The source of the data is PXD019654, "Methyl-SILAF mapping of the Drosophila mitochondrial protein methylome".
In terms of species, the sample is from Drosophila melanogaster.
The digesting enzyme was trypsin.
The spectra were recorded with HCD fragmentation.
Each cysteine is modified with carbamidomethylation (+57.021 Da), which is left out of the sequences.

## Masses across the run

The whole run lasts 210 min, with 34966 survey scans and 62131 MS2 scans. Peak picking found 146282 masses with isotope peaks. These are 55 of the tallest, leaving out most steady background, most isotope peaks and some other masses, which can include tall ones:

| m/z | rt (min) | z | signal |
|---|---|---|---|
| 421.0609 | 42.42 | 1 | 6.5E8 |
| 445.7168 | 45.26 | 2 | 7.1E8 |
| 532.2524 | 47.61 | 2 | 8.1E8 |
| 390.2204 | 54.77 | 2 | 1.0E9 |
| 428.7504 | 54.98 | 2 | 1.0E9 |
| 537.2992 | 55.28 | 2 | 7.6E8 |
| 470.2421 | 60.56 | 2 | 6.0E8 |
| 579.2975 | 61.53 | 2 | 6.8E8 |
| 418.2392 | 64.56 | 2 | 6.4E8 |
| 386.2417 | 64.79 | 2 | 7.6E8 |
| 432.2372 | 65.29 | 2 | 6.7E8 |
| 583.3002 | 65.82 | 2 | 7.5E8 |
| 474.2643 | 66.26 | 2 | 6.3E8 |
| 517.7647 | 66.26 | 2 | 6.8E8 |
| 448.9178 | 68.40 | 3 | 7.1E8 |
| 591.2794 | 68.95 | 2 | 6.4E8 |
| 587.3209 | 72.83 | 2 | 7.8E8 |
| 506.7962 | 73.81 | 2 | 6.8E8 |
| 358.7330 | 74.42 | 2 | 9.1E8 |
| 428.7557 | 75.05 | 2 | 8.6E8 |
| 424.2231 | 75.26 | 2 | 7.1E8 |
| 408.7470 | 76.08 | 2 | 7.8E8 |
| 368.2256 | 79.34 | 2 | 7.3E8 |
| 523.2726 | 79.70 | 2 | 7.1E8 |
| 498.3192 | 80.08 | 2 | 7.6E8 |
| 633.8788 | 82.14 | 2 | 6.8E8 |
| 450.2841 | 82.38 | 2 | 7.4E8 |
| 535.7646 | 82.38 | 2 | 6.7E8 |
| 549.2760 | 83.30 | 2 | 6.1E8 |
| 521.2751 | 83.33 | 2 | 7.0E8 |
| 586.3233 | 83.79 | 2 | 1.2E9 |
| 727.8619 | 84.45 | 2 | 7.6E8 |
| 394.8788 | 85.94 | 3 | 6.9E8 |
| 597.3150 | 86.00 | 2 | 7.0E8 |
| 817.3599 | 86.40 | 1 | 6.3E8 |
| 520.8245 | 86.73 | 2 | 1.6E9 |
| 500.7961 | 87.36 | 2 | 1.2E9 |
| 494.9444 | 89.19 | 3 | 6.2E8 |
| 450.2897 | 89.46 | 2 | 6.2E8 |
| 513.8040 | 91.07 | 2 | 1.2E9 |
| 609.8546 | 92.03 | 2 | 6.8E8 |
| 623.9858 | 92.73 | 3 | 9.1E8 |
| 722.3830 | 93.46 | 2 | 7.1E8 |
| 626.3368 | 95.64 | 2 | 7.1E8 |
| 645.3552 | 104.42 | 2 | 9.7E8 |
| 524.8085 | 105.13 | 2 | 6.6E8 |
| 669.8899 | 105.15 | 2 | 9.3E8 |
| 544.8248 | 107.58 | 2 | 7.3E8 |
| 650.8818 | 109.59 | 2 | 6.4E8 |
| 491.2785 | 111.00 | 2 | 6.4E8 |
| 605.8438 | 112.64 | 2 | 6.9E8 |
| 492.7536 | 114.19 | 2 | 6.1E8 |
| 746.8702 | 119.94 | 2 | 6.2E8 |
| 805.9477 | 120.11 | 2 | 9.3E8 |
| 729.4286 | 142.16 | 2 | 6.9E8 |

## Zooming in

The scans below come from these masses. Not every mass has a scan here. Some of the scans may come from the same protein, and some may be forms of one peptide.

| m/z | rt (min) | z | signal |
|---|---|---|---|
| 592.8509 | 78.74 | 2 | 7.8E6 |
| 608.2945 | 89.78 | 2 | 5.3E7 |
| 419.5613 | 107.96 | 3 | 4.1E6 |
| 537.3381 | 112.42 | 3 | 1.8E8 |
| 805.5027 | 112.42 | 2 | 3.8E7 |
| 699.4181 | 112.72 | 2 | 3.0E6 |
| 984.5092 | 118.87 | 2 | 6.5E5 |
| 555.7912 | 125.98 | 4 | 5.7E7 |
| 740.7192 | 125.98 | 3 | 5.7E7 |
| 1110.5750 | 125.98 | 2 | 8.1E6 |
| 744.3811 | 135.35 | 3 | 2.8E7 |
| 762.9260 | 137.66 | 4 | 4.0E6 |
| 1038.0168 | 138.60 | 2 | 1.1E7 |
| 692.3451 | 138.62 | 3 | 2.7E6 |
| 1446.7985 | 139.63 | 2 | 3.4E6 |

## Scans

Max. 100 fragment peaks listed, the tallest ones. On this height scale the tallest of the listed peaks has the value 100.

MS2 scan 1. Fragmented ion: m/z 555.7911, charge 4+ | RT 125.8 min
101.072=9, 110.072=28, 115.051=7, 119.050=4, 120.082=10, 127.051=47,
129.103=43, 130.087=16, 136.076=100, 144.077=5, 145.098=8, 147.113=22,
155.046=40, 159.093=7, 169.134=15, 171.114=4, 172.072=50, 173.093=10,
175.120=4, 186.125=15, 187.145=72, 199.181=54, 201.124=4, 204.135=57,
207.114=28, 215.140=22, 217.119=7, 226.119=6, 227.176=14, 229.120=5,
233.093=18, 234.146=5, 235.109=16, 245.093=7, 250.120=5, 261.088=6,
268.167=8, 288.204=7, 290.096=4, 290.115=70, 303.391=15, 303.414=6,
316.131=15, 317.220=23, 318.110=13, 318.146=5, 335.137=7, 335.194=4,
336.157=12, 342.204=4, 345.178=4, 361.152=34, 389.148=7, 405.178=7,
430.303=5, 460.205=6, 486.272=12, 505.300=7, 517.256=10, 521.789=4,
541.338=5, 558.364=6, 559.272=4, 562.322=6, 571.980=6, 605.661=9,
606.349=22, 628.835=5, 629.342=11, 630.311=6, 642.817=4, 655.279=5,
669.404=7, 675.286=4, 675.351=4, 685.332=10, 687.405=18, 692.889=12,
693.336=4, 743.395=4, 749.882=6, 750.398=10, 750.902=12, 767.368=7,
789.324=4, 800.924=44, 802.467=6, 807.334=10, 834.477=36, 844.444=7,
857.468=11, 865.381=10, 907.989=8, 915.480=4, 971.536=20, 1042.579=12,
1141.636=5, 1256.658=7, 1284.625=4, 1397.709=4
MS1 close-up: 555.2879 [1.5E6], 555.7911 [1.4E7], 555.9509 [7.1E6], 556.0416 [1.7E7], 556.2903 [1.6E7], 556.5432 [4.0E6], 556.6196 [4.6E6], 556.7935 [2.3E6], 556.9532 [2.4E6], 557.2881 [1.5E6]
Best candidate: GNYATLTDKDVAHFEQLLGK
Assignment confidence: 0.99
Other candidates: none found
Protein: D-2-hydroxyglutarate dehydrogenase, mitochondrial (CG3835, A0A0F6QCQ6)
Peak identities: 147.11: y1+, 204.14: y2+, 317.22: y3+, 430.30: y4+, 558.36: y5+, 687.41: y6+, 834.48: y7+, 971.54: y8+, 486.27: y8++, 1042.58: y9+, 521.79: y9++, 1141.64: y10+, 1256.66: y11+, 628.84: y11++, 692.89: y12++, 750.40: y13++, 800.92: y14++, 857.47: y15++, 571.98: y15+++, 907.99: y16++, 605.66: y16+++, 629.34: y17+++, 172.07: b2+, 335.14: b3+, 767.37: b14++, 129.10: y1-H2O+, 130.09: y1-NH3+, 186.13: y2-H2O+, 541.34: y5-NH3+, 562.32: y10-H2O++, 155.05: b2-NH3+, 318.11: b3-NH3+, 389.15: b4-NH3+, 685.33: b13-NH3++, 144.08: a2+, 145.10: int(AT-CO), 171.11: int(VA), 173.09: int(AT), 187.15: int(TL-CO), 199.18: int(LL-CO), 207.11: int(YA-CO), 215.14: int(TL), 227.18: int(LL), 235.11: int(YA), 318.15: int(YAT-H2O), 336.16: int(YAT), 345.18: int(TDK), 405.18: int(FEQ), 460.21: int(TDKD), 101.07: imm(Q), 110.07: imm(H), 120.08: imm(F), 136.08: imm(Y), 750.90: y13++ isotope

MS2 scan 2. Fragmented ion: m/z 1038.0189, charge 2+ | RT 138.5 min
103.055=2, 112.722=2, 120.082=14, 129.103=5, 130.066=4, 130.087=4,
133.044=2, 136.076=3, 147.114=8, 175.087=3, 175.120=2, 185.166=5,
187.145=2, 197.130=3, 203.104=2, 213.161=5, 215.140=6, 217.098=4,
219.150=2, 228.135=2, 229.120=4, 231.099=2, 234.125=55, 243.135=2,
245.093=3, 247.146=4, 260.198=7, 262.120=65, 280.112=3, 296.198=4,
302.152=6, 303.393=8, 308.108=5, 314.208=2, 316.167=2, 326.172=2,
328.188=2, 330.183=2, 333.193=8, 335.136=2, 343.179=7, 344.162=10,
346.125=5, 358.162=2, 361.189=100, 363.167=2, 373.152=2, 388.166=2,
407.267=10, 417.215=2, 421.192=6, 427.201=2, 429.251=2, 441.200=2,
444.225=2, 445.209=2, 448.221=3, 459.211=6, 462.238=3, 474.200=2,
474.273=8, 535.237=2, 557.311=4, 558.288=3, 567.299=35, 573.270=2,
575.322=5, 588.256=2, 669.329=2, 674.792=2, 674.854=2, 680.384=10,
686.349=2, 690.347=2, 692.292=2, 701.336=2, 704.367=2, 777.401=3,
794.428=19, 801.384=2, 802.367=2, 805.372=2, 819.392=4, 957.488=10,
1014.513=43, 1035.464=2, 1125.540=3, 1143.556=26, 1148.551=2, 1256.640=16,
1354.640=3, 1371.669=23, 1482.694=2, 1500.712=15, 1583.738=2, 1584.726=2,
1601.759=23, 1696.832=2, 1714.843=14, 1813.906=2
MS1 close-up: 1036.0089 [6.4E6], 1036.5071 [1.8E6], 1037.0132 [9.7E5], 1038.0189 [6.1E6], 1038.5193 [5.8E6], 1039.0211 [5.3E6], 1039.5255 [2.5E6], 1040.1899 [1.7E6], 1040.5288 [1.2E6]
Best candidate: NFVLTEDLEGYNICFLK
Assignment confidence: 0.99
Other candidates: none found
Protein: D-2-hydroxyglutarate dehydrogenase, mitochondrial (CG3835, A0A0F6QCQ6)
Peak identities: 147.11: y1+, 260.20: y2+, 407.27: y3+, 567.30: y4+, 680.38: y5+, 794.43: y6+, 957.49: y7+, 1014.51: y8+, 1143.56: y9+, 1256.64: y10+, 1371.67: y11+, 1500.71: y12+, 1601.76: y13+, 801.38: y13++, 1714.84: y14+, 1813.91: y15+, 262.12: b2+, 361.19: b3+, 474.27: b4+, 575.32: b5+, 704.37: b6+, 819.39: b7+, 129.10: y1-H2O+, 130.09: y1-NH3+, 777.40: y6-NH3+, 1125.54: y9-H2O+, 1354.64: y11-NH3+, 1482.69: y12-H2O+, 1583.74: y13-H2O+, 1584.73: y13-NH3+, 1696.83: y14-H2O+, 245.09: b2-NH3+, 343.18: b3-H2O+, 344.16: b3-NH3+, 557.31: b5-H2O+, 686.35: b6-H2O+, 802.37: b7-NH3+, 234.13: a2+, 333.19: a3+, 185.17: int(VL-CO), 187.15: int(LT-CO), 197.13: int(LT-H2O), 203.10: int(TE-CO), 213.16: int(VL), 215.14: int(LT), 219.15: int(FV-CO), 228.14: int(NI), 229.12: int(DL), 231.10: int(TE), 243.14: int(LE), 247.15: int(FV), 280.11: int(CF-CO), 296.20: int(VLT-H2O), 308.11: int(CF), 314.21: int(VLT), 335.14: int(GYN), 346.13: int(TED), 358.16: int(EDL), 388.17: int(NIC), 421.19: int(ICF), 448.22: int(GYNI), 459.21: int(LTED), 535.24: int(NICF), 120.08: imm(F), 133.04: imm(C(cam)), 136.08: imm(Y)

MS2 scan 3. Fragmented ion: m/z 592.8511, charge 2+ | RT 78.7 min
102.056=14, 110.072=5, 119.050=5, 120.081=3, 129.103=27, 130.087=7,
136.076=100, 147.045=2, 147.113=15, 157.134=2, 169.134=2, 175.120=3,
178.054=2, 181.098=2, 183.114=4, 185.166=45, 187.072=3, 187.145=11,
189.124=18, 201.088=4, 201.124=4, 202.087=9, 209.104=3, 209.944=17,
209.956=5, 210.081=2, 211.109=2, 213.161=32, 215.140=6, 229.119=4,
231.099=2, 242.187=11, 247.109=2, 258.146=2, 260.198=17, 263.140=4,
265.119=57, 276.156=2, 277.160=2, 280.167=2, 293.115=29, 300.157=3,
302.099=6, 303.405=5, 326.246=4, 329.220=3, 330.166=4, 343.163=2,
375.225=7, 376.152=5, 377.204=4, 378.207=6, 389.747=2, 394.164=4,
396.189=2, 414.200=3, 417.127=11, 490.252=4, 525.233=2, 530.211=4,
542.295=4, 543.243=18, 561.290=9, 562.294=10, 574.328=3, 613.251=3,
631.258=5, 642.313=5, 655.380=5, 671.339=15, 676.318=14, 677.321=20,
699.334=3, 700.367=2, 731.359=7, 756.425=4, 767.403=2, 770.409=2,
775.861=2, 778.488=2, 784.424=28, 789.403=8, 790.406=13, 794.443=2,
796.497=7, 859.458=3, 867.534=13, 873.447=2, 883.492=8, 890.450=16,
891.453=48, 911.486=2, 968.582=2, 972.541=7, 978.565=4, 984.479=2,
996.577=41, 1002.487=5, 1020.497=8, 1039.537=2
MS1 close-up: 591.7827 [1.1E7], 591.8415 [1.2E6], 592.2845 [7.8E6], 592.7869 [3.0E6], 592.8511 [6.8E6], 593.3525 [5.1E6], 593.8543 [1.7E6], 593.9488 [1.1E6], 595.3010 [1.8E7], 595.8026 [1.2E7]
Best candidate: LVLKPGSTAEVA
Assignment confidence: 0.99
Other candidates: none found
Protein: D-2-hydroxyglutarate dehydrogenase, mitochondrial (CG3835, A0A0F6QCQ6)
Peak identities: 189.12: y2+, 490.25: y5+, 731.36: y8+, 859.46: y9+, 972.54: y10+, 213.16: b2+, 326.25: b3+, 796.50: b8+, 867.53: b9+, 996.58: b10+, 300.16: y3-H2O+, 778.49: b8-H2O+, 389.75: b8-H2O++, 978.57: b10-H2O+, 185.17: a2+, 968.58: a10+, 343.16: int(PGST), 414.20: int(PGSTA), 543.24: int(PGSTAE), 102.06: imm(E)

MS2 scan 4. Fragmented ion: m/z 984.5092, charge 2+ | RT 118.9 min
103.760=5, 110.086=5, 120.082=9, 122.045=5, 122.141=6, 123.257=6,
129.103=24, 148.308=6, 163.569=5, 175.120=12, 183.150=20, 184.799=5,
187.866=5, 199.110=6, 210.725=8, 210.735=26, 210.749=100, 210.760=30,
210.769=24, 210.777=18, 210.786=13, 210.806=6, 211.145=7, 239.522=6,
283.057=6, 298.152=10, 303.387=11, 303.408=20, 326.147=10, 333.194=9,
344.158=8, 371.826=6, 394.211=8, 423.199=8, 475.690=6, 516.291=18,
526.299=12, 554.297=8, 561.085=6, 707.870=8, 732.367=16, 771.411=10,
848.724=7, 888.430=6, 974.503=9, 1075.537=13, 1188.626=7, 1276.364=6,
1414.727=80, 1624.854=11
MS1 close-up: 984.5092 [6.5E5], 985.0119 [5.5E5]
Best candidate: AGSGAPIPELTEITDNVQR
Assignment confidence: 0.90
Other candidates: none found
Protein: D-2-hydroxyglutarate dehydrogenase, mitochondrial (CG3835, A0A0F6QCQ6)
Peak identities: 175.12: y1+, 516.29: y4+, 732.37: y6+, 974.50: y8+, 1075.54: y9+, 1188.63: y10+, 1414.73: y12+, 707.87: y12++, 1624.85: y14+, 344.16: b5+, 554.30: b7+, 326.15: b5-H2O+, 423.20: b6-H2O+, 526.30: a7+

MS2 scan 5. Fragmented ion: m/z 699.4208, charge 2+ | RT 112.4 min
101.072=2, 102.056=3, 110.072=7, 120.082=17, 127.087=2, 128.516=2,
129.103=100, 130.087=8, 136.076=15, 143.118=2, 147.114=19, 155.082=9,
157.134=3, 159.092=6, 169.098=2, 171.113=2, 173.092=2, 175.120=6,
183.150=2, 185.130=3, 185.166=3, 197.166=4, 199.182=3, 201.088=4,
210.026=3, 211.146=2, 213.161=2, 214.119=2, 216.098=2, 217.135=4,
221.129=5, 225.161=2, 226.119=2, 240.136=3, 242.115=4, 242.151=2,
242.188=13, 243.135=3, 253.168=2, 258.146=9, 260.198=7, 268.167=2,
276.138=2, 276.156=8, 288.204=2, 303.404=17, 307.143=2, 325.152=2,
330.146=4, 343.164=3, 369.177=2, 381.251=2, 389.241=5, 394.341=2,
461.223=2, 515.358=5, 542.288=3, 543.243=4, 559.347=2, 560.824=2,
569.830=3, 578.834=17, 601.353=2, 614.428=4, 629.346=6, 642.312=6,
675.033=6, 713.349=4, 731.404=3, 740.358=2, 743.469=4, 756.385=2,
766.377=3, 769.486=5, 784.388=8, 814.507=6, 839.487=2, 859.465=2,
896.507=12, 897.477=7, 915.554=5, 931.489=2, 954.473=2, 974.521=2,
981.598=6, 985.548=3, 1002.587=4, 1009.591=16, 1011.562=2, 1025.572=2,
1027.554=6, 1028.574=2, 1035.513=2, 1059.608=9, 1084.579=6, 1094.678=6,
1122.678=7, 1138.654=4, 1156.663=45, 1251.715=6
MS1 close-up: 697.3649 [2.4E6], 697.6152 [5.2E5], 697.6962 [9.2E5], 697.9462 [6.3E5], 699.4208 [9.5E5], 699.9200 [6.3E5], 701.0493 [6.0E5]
Best candidate: LKPGSTAEVAAILK
Assignment confidence: 0.90
Other candidates: none found
Protein: D-2-hydroxyglutarate dehydrogenase, mitochondrial (CG3835, A0A0F6QCQ6)
Peak identities: 147.11: y1+, 260.20: y2+, 515.36: y5+, 614.43: y6+, 743.47: y7+, 814.51: y8+, 915.55: y9+, 1002.59: y10+, 1059.61: y11+, 1156.66: y12+, 578.83: y12++, 242.19: b2+, 1025.57: b11+, 1138.65: b12+, 569.83: b12++, 129.10: y1-H2O+, 130.09: y1-NH3+, 225.16: b2-NH3+, 560.82: b12-H2O++, 242.12: int(PGS), 242.15: int(VAA), 343.16: int(PGST), 543.24: int(PGSTAE), 102.06: imm(E)

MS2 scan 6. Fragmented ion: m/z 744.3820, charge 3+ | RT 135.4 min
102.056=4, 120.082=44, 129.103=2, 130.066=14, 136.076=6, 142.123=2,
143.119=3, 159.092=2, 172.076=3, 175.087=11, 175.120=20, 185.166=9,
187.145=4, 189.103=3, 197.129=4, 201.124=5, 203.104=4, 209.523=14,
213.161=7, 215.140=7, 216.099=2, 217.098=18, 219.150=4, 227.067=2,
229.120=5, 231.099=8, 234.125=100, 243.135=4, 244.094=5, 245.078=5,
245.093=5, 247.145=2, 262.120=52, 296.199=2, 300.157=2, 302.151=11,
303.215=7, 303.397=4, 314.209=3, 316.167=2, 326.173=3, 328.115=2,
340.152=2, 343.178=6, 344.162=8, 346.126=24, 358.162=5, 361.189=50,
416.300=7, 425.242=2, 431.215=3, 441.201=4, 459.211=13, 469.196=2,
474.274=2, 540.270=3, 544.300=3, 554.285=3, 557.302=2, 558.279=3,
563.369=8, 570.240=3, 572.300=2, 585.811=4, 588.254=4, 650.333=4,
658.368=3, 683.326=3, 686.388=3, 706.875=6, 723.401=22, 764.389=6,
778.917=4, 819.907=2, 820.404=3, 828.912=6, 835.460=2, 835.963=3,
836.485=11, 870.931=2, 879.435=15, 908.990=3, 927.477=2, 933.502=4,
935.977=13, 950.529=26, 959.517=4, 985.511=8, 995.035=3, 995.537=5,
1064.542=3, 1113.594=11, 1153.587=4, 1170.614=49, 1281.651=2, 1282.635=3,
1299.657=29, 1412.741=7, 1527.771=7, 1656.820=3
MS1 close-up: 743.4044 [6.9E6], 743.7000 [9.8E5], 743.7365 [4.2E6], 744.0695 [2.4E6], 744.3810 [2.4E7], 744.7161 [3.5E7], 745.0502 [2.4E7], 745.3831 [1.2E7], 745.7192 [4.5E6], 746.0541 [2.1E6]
Against scan 2, the neutral mass is about 156.10 Da heavier. The peaks in common include that scan's b2+, b3+ and b4+. Moved by the same mass: that scan's y1+ to 303.22 (y2+ here), y2+ to 416.30 (y3+ here), y3+ to 563.37 (y4+ here), y4+ to 723.40 (y5+ here), y5+ to 836.49 (y6+ here).
Best candidate: NFVLTEDLEGYNICFLKR
Assignment confidence: 0.99
Other candidates: none found
Protein: D-2-hydroxyglutarate dehydrogenase, mitochondrial (CG3835, A0A0F6QCQ6)
Peak identities: 175.12: y1+, 303.22: y2+, 416.30: y3+, 563.37: y4+, 723.40: y5+, 836.49: y6+, 950.53: y7+, 1113.59: y8+, 557.30: y8++, 1170.61: y9+, 585.81: y9++, 1299.66: y10+, 650.33: y10++, 1412.74: y11+, 706.88: y11++, 1527.77: y12+, 764.39: y12++, 1656.82: y13+, 828.91: y13++, 879.44: y14++, 935.98: y15++, 985.51: y16++, 262.12: b2+, 361.19: b3+, 474.27: b4+, 933.50: y7-NH3+, 1153.59: y9-NH3+, 1281.65: y10-H2O+, 1282.64: y10-NH3+, 819.91: y13-H2O++, 820.40: y13-NH3++, 245.09: b2-NH3+, 343.18: b3-H2O+, 344.16: b3-NH3+, 234.13: a2+, 185.17: int(VL-CO), 187.15: int(LT-CO), 197.13: int(LT-H2O), 201.12: int(DL-CO), 203.10: int(TE-CO), 213.16: int(VL), 215.14: int(LT), 219.15: int(FV-CO), 227.07: int(ED-H2O), 229.12: int(DL), 231.10: int(TE), 243.14: int(LE), 245.08: int(ED), 247.15: int(FV), 296.20: int(VLT-H2O), 300.16: int(LEG), 314.21: int(VLT), 328.12: int(TED-H2O), 340.15: int(EDL-H2O), 346.13: int(TED), 358.16: int(EDL), 459.21: int(LTED), 102.06: imm(E), 120.08: imm(F), 136.08: imm(Y)

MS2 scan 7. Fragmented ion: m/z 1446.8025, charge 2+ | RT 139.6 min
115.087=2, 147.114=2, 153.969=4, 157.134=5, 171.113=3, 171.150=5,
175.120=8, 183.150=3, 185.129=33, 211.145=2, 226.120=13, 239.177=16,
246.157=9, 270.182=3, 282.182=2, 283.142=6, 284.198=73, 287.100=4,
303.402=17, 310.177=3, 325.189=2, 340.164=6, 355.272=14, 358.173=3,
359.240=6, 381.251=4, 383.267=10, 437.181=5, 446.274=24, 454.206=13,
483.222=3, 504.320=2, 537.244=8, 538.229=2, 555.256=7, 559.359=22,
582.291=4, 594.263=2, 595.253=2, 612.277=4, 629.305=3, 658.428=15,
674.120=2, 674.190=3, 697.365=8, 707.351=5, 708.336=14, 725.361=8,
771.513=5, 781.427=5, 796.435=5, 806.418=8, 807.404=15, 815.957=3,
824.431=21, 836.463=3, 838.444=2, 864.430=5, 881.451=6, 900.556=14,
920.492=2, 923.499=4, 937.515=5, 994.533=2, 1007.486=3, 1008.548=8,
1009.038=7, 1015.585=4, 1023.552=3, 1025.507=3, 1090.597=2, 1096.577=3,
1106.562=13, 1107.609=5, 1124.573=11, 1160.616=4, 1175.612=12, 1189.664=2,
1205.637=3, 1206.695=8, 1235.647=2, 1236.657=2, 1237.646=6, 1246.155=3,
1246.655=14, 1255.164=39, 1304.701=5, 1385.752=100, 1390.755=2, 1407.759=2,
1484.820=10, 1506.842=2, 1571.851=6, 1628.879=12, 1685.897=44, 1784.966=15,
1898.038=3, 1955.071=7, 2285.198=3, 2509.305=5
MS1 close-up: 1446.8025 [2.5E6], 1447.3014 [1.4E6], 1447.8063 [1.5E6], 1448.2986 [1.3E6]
Best candidate: LAVVPQGGNTGLVGGSVPICDEIVLSLAR selected as M+1
Assignment confidence: 0.99
Other candidates: none found
Protein: D-2-hydroxyglutarate dehydrogenase, mitochondrial (CG3835, A0A0F6QCQ6)
Peak identities: 175.12: y1+, 246.16: y2+, 359.24: y3+, 446.27: y4+, 559.36: y5+, 658.43: y6+, 771.51: y7+, 900.56: y8+, 1015.59: y9+, 1175.61: y10+, 1385.75: y12+, 1484.82: y13+, 1571.85: y14+, 1628.88: y15+, 1685.90: y16+, 1784.97: y17+, 1898.04: y18+, 1955.07: y19+, 2509.31: y25+, 1255.16: y25++, 1304.70: y26++, 185.13: b2+, 284.20: b3+, 383.27: b4+, 836.46: b9+, 937.52: b10+, 994.53: b11+, 1206.70: b13+, 1407.76: b16+, 1506.84: b17+, 1246.16: y25-H2O++, 920.49: b10-NH3+, 1090.60: b12-NH3+, 1189.66: b13-NH3+, 157.13: a2+, 355.27: a4+, 171.11: int(AV), 183.15: int(PI-CO), 211.15: int(PI), 226.12: int(PQ), 270.18: int(AVV), 283.14: int(PQG), 325.19: int(VPQ), 340.16: int(PQGG), 454.21: int(PQGGN), 555.26: int(PQGGNT), 1246.66: y25-H2O++ isotope

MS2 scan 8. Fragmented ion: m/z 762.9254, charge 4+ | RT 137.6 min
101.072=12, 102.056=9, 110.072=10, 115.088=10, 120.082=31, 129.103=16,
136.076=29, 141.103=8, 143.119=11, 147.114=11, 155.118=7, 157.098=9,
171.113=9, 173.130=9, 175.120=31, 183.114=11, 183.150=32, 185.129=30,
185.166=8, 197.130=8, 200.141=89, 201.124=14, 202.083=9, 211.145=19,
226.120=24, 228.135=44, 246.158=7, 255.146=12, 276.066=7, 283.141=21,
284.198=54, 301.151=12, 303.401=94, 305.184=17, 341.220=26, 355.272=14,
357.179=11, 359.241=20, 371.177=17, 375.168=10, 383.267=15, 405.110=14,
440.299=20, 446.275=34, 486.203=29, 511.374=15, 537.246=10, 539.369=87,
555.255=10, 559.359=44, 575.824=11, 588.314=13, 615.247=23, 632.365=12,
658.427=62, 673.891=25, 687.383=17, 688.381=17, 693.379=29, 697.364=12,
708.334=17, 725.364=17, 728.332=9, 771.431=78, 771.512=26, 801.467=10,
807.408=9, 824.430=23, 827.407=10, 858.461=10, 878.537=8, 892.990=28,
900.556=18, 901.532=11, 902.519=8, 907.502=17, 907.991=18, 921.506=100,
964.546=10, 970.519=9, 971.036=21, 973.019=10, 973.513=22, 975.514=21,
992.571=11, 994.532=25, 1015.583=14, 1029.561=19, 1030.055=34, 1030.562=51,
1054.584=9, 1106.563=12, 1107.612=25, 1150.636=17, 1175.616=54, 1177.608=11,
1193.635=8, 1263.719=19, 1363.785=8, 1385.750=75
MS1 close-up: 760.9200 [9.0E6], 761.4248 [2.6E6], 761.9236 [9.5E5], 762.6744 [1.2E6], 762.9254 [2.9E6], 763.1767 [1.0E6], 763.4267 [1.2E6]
Best candidate: RLAVVPQGGNTGLVGGSVPICDEIVLSLAR selected as M+1
Assignment confidence: 0.99
Other candidates: none found
Protein: D-2-hydroxyglutarate dehydrogenase, mitochondrial (CG3835, A0A0F6QCQ6)
Peak identities: 175.12: y1+, 246.16: y2+, 359.24: y3+, 446.28: y4+, 559.36: y5+, 658.43: y6+, 771.51: y7+, 900.56: y8+, 1015.58: y9+, 1175.62: y10+, 588.31: y10++, 1385.75: y12+, 693.38: y12++, 892.99: y17++, 440.30: b4+, 539.37: b5+, 992.57: b10+, 1150.64: b12+, 575.82: b12++, 1263.72: b13+, 632.37: b13++, 511.37: a5+, 202.08: int(GGS), 283.14: int(PQG), 284.20: int(LAV), 301.15: int(VGGS), 371.18: int(PIC), 383.27: int(LAVV), 405.11: int(CDE), 486.20: int(PICD), 555.26: int(PQGGNT), 615.25: int(PICDE), 728.33: int(PICDEI), 101.07: imm(Q), 102.06: imm(E)

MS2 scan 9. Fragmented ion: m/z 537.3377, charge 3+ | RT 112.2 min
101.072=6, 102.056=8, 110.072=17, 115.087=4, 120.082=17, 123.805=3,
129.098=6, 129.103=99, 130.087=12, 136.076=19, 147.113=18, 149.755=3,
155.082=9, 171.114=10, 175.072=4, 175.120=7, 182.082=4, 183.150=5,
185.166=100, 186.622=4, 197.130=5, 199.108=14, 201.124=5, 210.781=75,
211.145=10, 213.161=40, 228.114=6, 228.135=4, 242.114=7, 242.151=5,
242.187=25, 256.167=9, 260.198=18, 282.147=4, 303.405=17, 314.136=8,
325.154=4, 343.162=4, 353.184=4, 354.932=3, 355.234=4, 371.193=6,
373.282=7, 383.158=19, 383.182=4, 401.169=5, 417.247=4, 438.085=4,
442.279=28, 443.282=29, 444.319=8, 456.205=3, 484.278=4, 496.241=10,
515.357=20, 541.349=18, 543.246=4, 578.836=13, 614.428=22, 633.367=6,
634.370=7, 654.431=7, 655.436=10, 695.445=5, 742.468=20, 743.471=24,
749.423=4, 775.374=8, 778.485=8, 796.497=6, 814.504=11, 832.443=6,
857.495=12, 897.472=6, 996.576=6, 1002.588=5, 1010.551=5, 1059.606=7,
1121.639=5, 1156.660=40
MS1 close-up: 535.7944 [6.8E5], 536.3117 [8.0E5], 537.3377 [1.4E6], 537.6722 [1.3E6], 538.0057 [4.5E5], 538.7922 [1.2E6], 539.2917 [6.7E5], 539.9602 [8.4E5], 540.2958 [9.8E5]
Relative to scan 5, this peptide measures about 212.16 Da heavier. Shared peaks include that scan's y5+, y6+, y7+, y8+, y10+, y11+, y12+ and y12++.
Best candidate: LVLKPGSTAEVAAILK
Assignment confidence: 0.99
Other candidates: none found
Protein: D-2-hydroxyglutarate dehydrogenase, mitochondrial (CG3835, A0A0F6QCQ6)
Peak identities: 147.11: y1+, 260.20: y2+, 373.28: y3+, 444.32: y4+, 515.36: y5+, 614.43: y6+, 743.47: y7+, 814.50: y8+, 1002.59: y10+, 1059.61: y11+, 1156.66: y12+, 578.84: y12++, 213.16: b2+, 695.45: b7+, 796.50: b8+, 996.58: b10+, 129.10: y1-H2O+, 130.09: y1-NH3+, 242.19: y2-H2O+, 634.37: y13-NH3++, 778.49: b8-H2O+, 185.17: a2+, 242.11: int(PGS), 242.15: int(VAA), 256.17: int(AAI), 343.16: int(PGST), 355.23: int(VAAI), 371.19: int(AEVA), 543.25: int(PGSTAE), 102.06: imm(E)

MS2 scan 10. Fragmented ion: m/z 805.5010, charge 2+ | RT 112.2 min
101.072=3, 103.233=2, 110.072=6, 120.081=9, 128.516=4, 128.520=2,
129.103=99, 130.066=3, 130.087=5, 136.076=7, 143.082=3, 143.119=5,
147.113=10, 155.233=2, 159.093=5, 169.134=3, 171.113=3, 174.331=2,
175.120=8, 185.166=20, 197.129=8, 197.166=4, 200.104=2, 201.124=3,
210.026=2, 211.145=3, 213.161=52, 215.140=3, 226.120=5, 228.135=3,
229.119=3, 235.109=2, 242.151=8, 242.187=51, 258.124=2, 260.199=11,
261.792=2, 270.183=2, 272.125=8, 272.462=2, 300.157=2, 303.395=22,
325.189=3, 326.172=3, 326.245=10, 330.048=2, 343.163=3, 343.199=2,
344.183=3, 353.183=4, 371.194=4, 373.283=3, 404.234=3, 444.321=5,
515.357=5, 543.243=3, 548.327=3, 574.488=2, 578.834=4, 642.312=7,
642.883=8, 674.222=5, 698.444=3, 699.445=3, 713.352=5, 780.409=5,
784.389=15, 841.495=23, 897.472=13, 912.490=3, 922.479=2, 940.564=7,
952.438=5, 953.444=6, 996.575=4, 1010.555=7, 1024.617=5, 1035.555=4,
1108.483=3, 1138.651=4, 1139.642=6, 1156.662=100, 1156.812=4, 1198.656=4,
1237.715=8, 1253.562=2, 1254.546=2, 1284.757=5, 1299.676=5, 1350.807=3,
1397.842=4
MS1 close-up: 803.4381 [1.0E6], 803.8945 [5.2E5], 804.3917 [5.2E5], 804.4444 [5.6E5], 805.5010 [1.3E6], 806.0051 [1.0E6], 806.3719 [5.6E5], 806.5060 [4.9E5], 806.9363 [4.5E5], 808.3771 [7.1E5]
Same neutral mass as scan 9, in a different charge state and at about the same time. The peaks in common include scan 9's b10+, y1+, y2+, y3+, y4+, y5+, y12+ and y12++.
Best candidate: LVLKPGSTAEVAAILK
Assignment confidence: 0.99
Other candidates: none found
Protein: D-2-hydroxyglutarate dehydrogenase, mitochondrial (CG3835, A0A0F6QCQ6)
Peak identities: 147.11: y1+, 260.20: y2+, 373.28: y3+, 444.32: y4+, 515.36: y5+, 1156.66: y12+, 578.83: y12++, 1284.76: y13+, 642.88: y13++, 1397.84: y14+, 213.16: b2+, 326.25: b3+, 996.58: b10+, 548.33: b11++, 1237.72: b13+, 1350.81: b14+, 129.10: y1-H2O+, 130.09: y1-NH3+, 242.19: y2-H2O+, 1138.65: y12-H2O+, 1139.64: y12-NH3+, 185.17: a2+, 242.15: int(VAA), 300.16: int(AEV), 343.16: int(PGST), 371.19: int(AEVA), 543.24: int(PGSTAE)

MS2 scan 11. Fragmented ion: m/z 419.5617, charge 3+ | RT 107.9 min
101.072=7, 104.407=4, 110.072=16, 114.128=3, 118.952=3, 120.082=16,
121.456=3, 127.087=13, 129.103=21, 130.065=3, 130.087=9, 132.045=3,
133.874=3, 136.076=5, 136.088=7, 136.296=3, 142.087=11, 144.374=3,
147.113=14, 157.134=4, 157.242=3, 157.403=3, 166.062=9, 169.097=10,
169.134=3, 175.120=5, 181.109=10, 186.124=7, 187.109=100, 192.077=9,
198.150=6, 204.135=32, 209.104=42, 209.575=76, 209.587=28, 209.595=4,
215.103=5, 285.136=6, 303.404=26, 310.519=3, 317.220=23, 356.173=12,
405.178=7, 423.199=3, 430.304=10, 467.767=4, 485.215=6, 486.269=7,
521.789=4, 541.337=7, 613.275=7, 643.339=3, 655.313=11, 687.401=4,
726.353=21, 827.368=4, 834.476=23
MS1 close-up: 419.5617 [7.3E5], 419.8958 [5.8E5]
Relative to scan 1, the neutral mass is about 963.47 Da lighter. The peaks in common include scan 1's y1+, y2+, y3+, y4+, y6+, y7+, y8++ and y9++.
Best candidate: DVAHFEQLLGK
Assignment confidence: 0.99
Other candidates: none found
Protein: D-2-hydroxyglutarate dehydrogenase, mitochondrial (CG3835, A0A0F6QCQ6)
Peak identities: 147.11: y1+, 204.14: y2+, 317.22: y3+, 430.30: y4+, 687.40: y6+, 834.48: y7+, 486.27: y8++, 521.79: y9++, 215.10: b2+, 423.20: b4+, 827.37: b7+, 129.10: y1-H2O+, 130.09: y1-NH3+, 186.12: y2-H2O+, 541.34: y5-NH3+, 187.11: a2+, 181.11: int(AH-CO), 209.10: int(AH), 285.14: int(HF), 356.17: int(AHF), 405.18: int(FEQ), 485.22: int(AHFE), 101.07: imm(Q), 110.07: imm(H), 120.08: imm(F)

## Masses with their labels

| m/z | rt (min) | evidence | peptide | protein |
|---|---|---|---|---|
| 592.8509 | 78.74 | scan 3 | LVLKPGSTAEVA | D-2-hydroxyglutarate dehydrogenase, mitochondrial (A0A0F6QCQ6) |
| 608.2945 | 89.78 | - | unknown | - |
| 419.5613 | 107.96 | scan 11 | DVAHFEQLLGK | D-2-hydroxyglutarate dehydrogenase, mitochondrial (A0A0F6QCQ6) |
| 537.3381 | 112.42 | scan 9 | LVLKPGSTAEVAAILK | D-2-hydroxyglutarate dehydrogenase, mitochondrial (A0A0F6QCQ6) |
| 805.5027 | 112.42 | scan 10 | LVLKPGSTAEVAAILK | D-2-hydroxyglutarate dehydrogenase, mitochondrial (A0A0F6QCQ6) |
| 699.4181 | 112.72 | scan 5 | LKPGSTAEVAAILK | D-2-hydroxyglutarate dehydrogenase, mitochondrial (A0A0F6QCQ6) |
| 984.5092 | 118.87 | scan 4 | AGSGAPIPELTEITDNVQR | D-2-hydroxyglutarate dehydrogenase, mitochondrial (A0A0F6QCQ6) |
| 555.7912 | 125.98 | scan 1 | GNYATLTDKDVAHFEQLLGK | D-2-hydroxyglutarate dehydrogenase, mitochondrial (A0A0F6QCQ6) |
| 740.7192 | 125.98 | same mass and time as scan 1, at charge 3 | GNYATLTDKDVAHFEQLLGK | D-2-hydroxyglutarate dehydrogenase, mitochondrial (A0A0F6QCQ6) |
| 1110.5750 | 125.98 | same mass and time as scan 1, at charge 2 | GNYATLTDKDVAHFEQLLGK | D-2-hydroxyglutarate dehydrogenase, mitochondrial (A0A0F6QCQ6) |
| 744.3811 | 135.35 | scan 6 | NFVLTEDLEGYNICFLKR | D-2-hydroxyglutarate dehydrogenase, mitochondrial (A0A0F6QCQ6) |
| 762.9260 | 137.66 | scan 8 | RLAVVPQGGNTGLVGGSVPICDEIVLSLAR selected as M+1 | D-2-hydroxyglutarate dehydrogenase, mitochondrial (A0A0F6QCQ6) |
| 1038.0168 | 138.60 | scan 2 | NFVLTEDLEGYNICFLK | D-2-hydroxyglutarate dehydrogenase, mitochondrial (A0A0F6QCQ6) |
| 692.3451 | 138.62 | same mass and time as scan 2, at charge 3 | NFVLTEDLEGYNICFLK | D-2-hydroxyglutarate dehydrogenase, mitochondrial (A0A0F6QCQ6) |
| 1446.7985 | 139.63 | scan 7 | LAVVPQGGNTGLVGGSVPICDEIVLSLAR selected as M+1 | D-2-hydroxyglutarate dehydrogenase, mitochondrial (A0A0F6QCQ6) |

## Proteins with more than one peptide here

- Scans 1, 2, 3, 4, 5, 6, 7, 8, 9, 10 and 11: 10 peptides of D-2-hydroxyglutarate dehydrogenase, mitochondrial (CG3835, A0A0F6QCQ6). These scans cover residues 53-109, 116-131 and 137-166 of its 533 residues.